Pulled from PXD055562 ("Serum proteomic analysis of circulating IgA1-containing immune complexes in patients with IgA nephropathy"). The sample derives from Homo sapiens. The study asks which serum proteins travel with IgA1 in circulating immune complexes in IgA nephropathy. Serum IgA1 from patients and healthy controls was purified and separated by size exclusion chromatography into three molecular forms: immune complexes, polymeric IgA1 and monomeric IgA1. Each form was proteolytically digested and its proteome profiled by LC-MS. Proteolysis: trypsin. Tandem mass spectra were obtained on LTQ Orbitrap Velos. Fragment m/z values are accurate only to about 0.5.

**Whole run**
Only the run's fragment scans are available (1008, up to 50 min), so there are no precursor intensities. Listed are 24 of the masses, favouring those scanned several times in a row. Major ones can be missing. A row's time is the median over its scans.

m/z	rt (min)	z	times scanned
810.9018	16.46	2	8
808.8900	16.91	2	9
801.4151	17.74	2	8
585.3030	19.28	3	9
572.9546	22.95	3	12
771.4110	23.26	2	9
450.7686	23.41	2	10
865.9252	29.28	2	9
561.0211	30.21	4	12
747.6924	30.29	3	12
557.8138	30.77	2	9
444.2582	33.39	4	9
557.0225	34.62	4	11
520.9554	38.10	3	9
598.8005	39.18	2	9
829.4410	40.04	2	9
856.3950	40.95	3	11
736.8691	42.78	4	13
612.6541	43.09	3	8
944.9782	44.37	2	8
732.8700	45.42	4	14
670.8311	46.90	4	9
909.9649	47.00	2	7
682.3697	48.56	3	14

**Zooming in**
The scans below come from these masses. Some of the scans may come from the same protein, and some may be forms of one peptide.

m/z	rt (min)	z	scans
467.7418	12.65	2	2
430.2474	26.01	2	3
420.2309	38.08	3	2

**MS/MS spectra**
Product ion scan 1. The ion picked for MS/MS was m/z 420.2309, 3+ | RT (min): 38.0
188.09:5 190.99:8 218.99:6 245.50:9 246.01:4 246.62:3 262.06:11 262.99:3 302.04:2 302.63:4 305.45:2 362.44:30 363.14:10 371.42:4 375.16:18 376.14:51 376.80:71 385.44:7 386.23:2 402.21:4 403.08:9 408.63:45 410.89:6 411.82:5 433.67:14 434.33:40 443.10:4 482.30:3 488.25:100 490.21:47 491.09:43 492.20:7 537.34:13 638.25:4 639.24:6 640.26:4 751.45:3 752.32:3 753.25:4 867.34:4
Possible sequences: unidentified

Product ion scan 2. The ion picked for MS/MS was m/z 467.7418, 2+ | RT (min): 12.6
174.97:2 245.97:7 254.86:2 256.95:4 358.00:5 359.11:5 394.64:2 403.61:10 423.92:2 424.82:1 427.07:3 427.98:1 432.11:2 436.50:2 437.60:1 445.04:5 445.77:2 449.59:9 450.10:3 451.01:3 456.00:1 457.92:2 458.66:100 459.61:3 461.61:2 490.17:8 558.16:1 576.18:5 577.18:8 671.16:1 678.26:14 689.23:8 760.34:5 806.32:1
Possible sequences:
  MNIVGTSGR	more likely than not, 65%
  other	less likely, 35%
Ion assignments:
| m/z | ion |
|---|---|
| 174.97 | y1 |
| 245.97 | b2 |
| 359.11 | b3 |
| 458.66 | prec-H2O++ |
| 558.16 | y6-H2O |
| 576.18 | y6 |
| 689.23 | y7 |
| 760.34 | b8 |

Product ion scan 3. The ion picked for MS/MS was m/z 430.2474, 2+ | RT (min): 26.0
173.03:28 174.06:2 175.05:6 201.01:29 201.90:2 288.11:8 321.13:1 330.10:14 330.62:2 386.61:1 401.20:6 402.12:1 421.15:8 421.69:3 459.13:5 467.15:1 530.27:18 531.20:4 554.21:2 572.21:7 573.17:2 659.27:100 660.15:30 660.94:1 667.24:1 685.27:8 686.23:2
Possible sequences:
  ISLEELR	about even, 40%
  ISELLER	less likely, 15%
  other	about even, 45%
More than one peptide fits the precursor and some of the fragments.
Ion assignments for the leading candidate:
| m/z | ion |
|---|---|
| 173.03 | a2 |
| 175.05 | y1 |
| 201.01 | b2 |
| 288.11 | y2 |
| 330.10 | y5++ |
| 421.15 | prec-H2O++ |
| 554.21 | b5-H2O |
| 572.21 | b5 |
| 573.17 | b5 isotope |
| 659.27 | y5 |
| 660.15 | y5 isotope |
| 667.24 | b6-H2O |
| 685.27 | b6 |
| 686.23 | b6 isotope |

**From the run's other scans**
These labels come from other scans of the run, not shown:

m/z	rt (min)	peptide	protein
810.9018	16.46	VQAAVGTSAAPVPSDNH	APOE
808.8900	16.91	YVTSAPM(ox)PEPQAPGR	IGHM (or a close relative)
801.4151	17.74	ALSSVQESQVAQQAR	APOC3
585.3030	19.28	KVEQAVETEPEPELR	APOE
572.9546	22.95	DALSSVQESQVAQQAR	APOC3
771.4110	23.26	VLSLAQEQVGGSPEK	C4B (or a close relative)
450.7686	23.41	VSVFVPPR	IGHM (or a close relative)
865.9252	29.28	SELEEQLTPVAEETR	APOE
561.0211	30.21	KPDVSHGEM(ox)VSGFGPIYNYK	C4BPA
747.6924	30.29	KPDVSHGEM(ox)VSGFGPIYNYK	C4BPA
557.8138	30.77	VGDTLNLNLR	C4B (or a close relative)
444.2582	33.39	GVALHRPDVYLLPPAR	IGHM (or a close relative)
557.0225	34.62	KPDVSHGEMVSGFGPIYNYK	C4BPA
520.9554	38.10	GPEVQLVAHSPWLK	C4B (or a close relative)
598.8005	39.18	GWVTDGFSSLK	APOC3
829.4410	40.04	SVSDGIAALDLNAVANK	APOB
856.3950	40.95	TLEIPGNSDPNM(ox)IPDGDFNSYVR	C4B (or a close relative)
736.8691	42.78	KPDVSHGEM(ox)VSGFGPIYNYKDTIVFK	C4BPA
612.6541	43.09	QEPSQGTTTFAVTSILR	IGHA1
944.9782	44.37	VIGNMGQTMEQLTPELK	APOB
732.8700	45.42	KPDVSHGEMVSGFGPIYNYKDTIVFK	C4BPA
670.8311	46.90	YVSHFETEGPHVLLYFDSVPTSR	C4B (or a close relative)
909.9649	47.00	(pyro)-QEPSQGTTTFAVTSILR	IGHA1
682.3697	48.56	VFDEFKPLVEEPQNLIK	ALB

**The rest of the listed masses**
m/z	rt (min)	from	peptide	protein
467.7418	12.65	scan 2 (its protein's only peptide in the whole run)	MNIVGTSGR (uncertain)	SLC13A3, if the peptide is right (rests on one peptide)
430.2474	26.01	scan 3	ISLEELR (only a guess)	-
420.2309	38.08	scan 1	unknown	-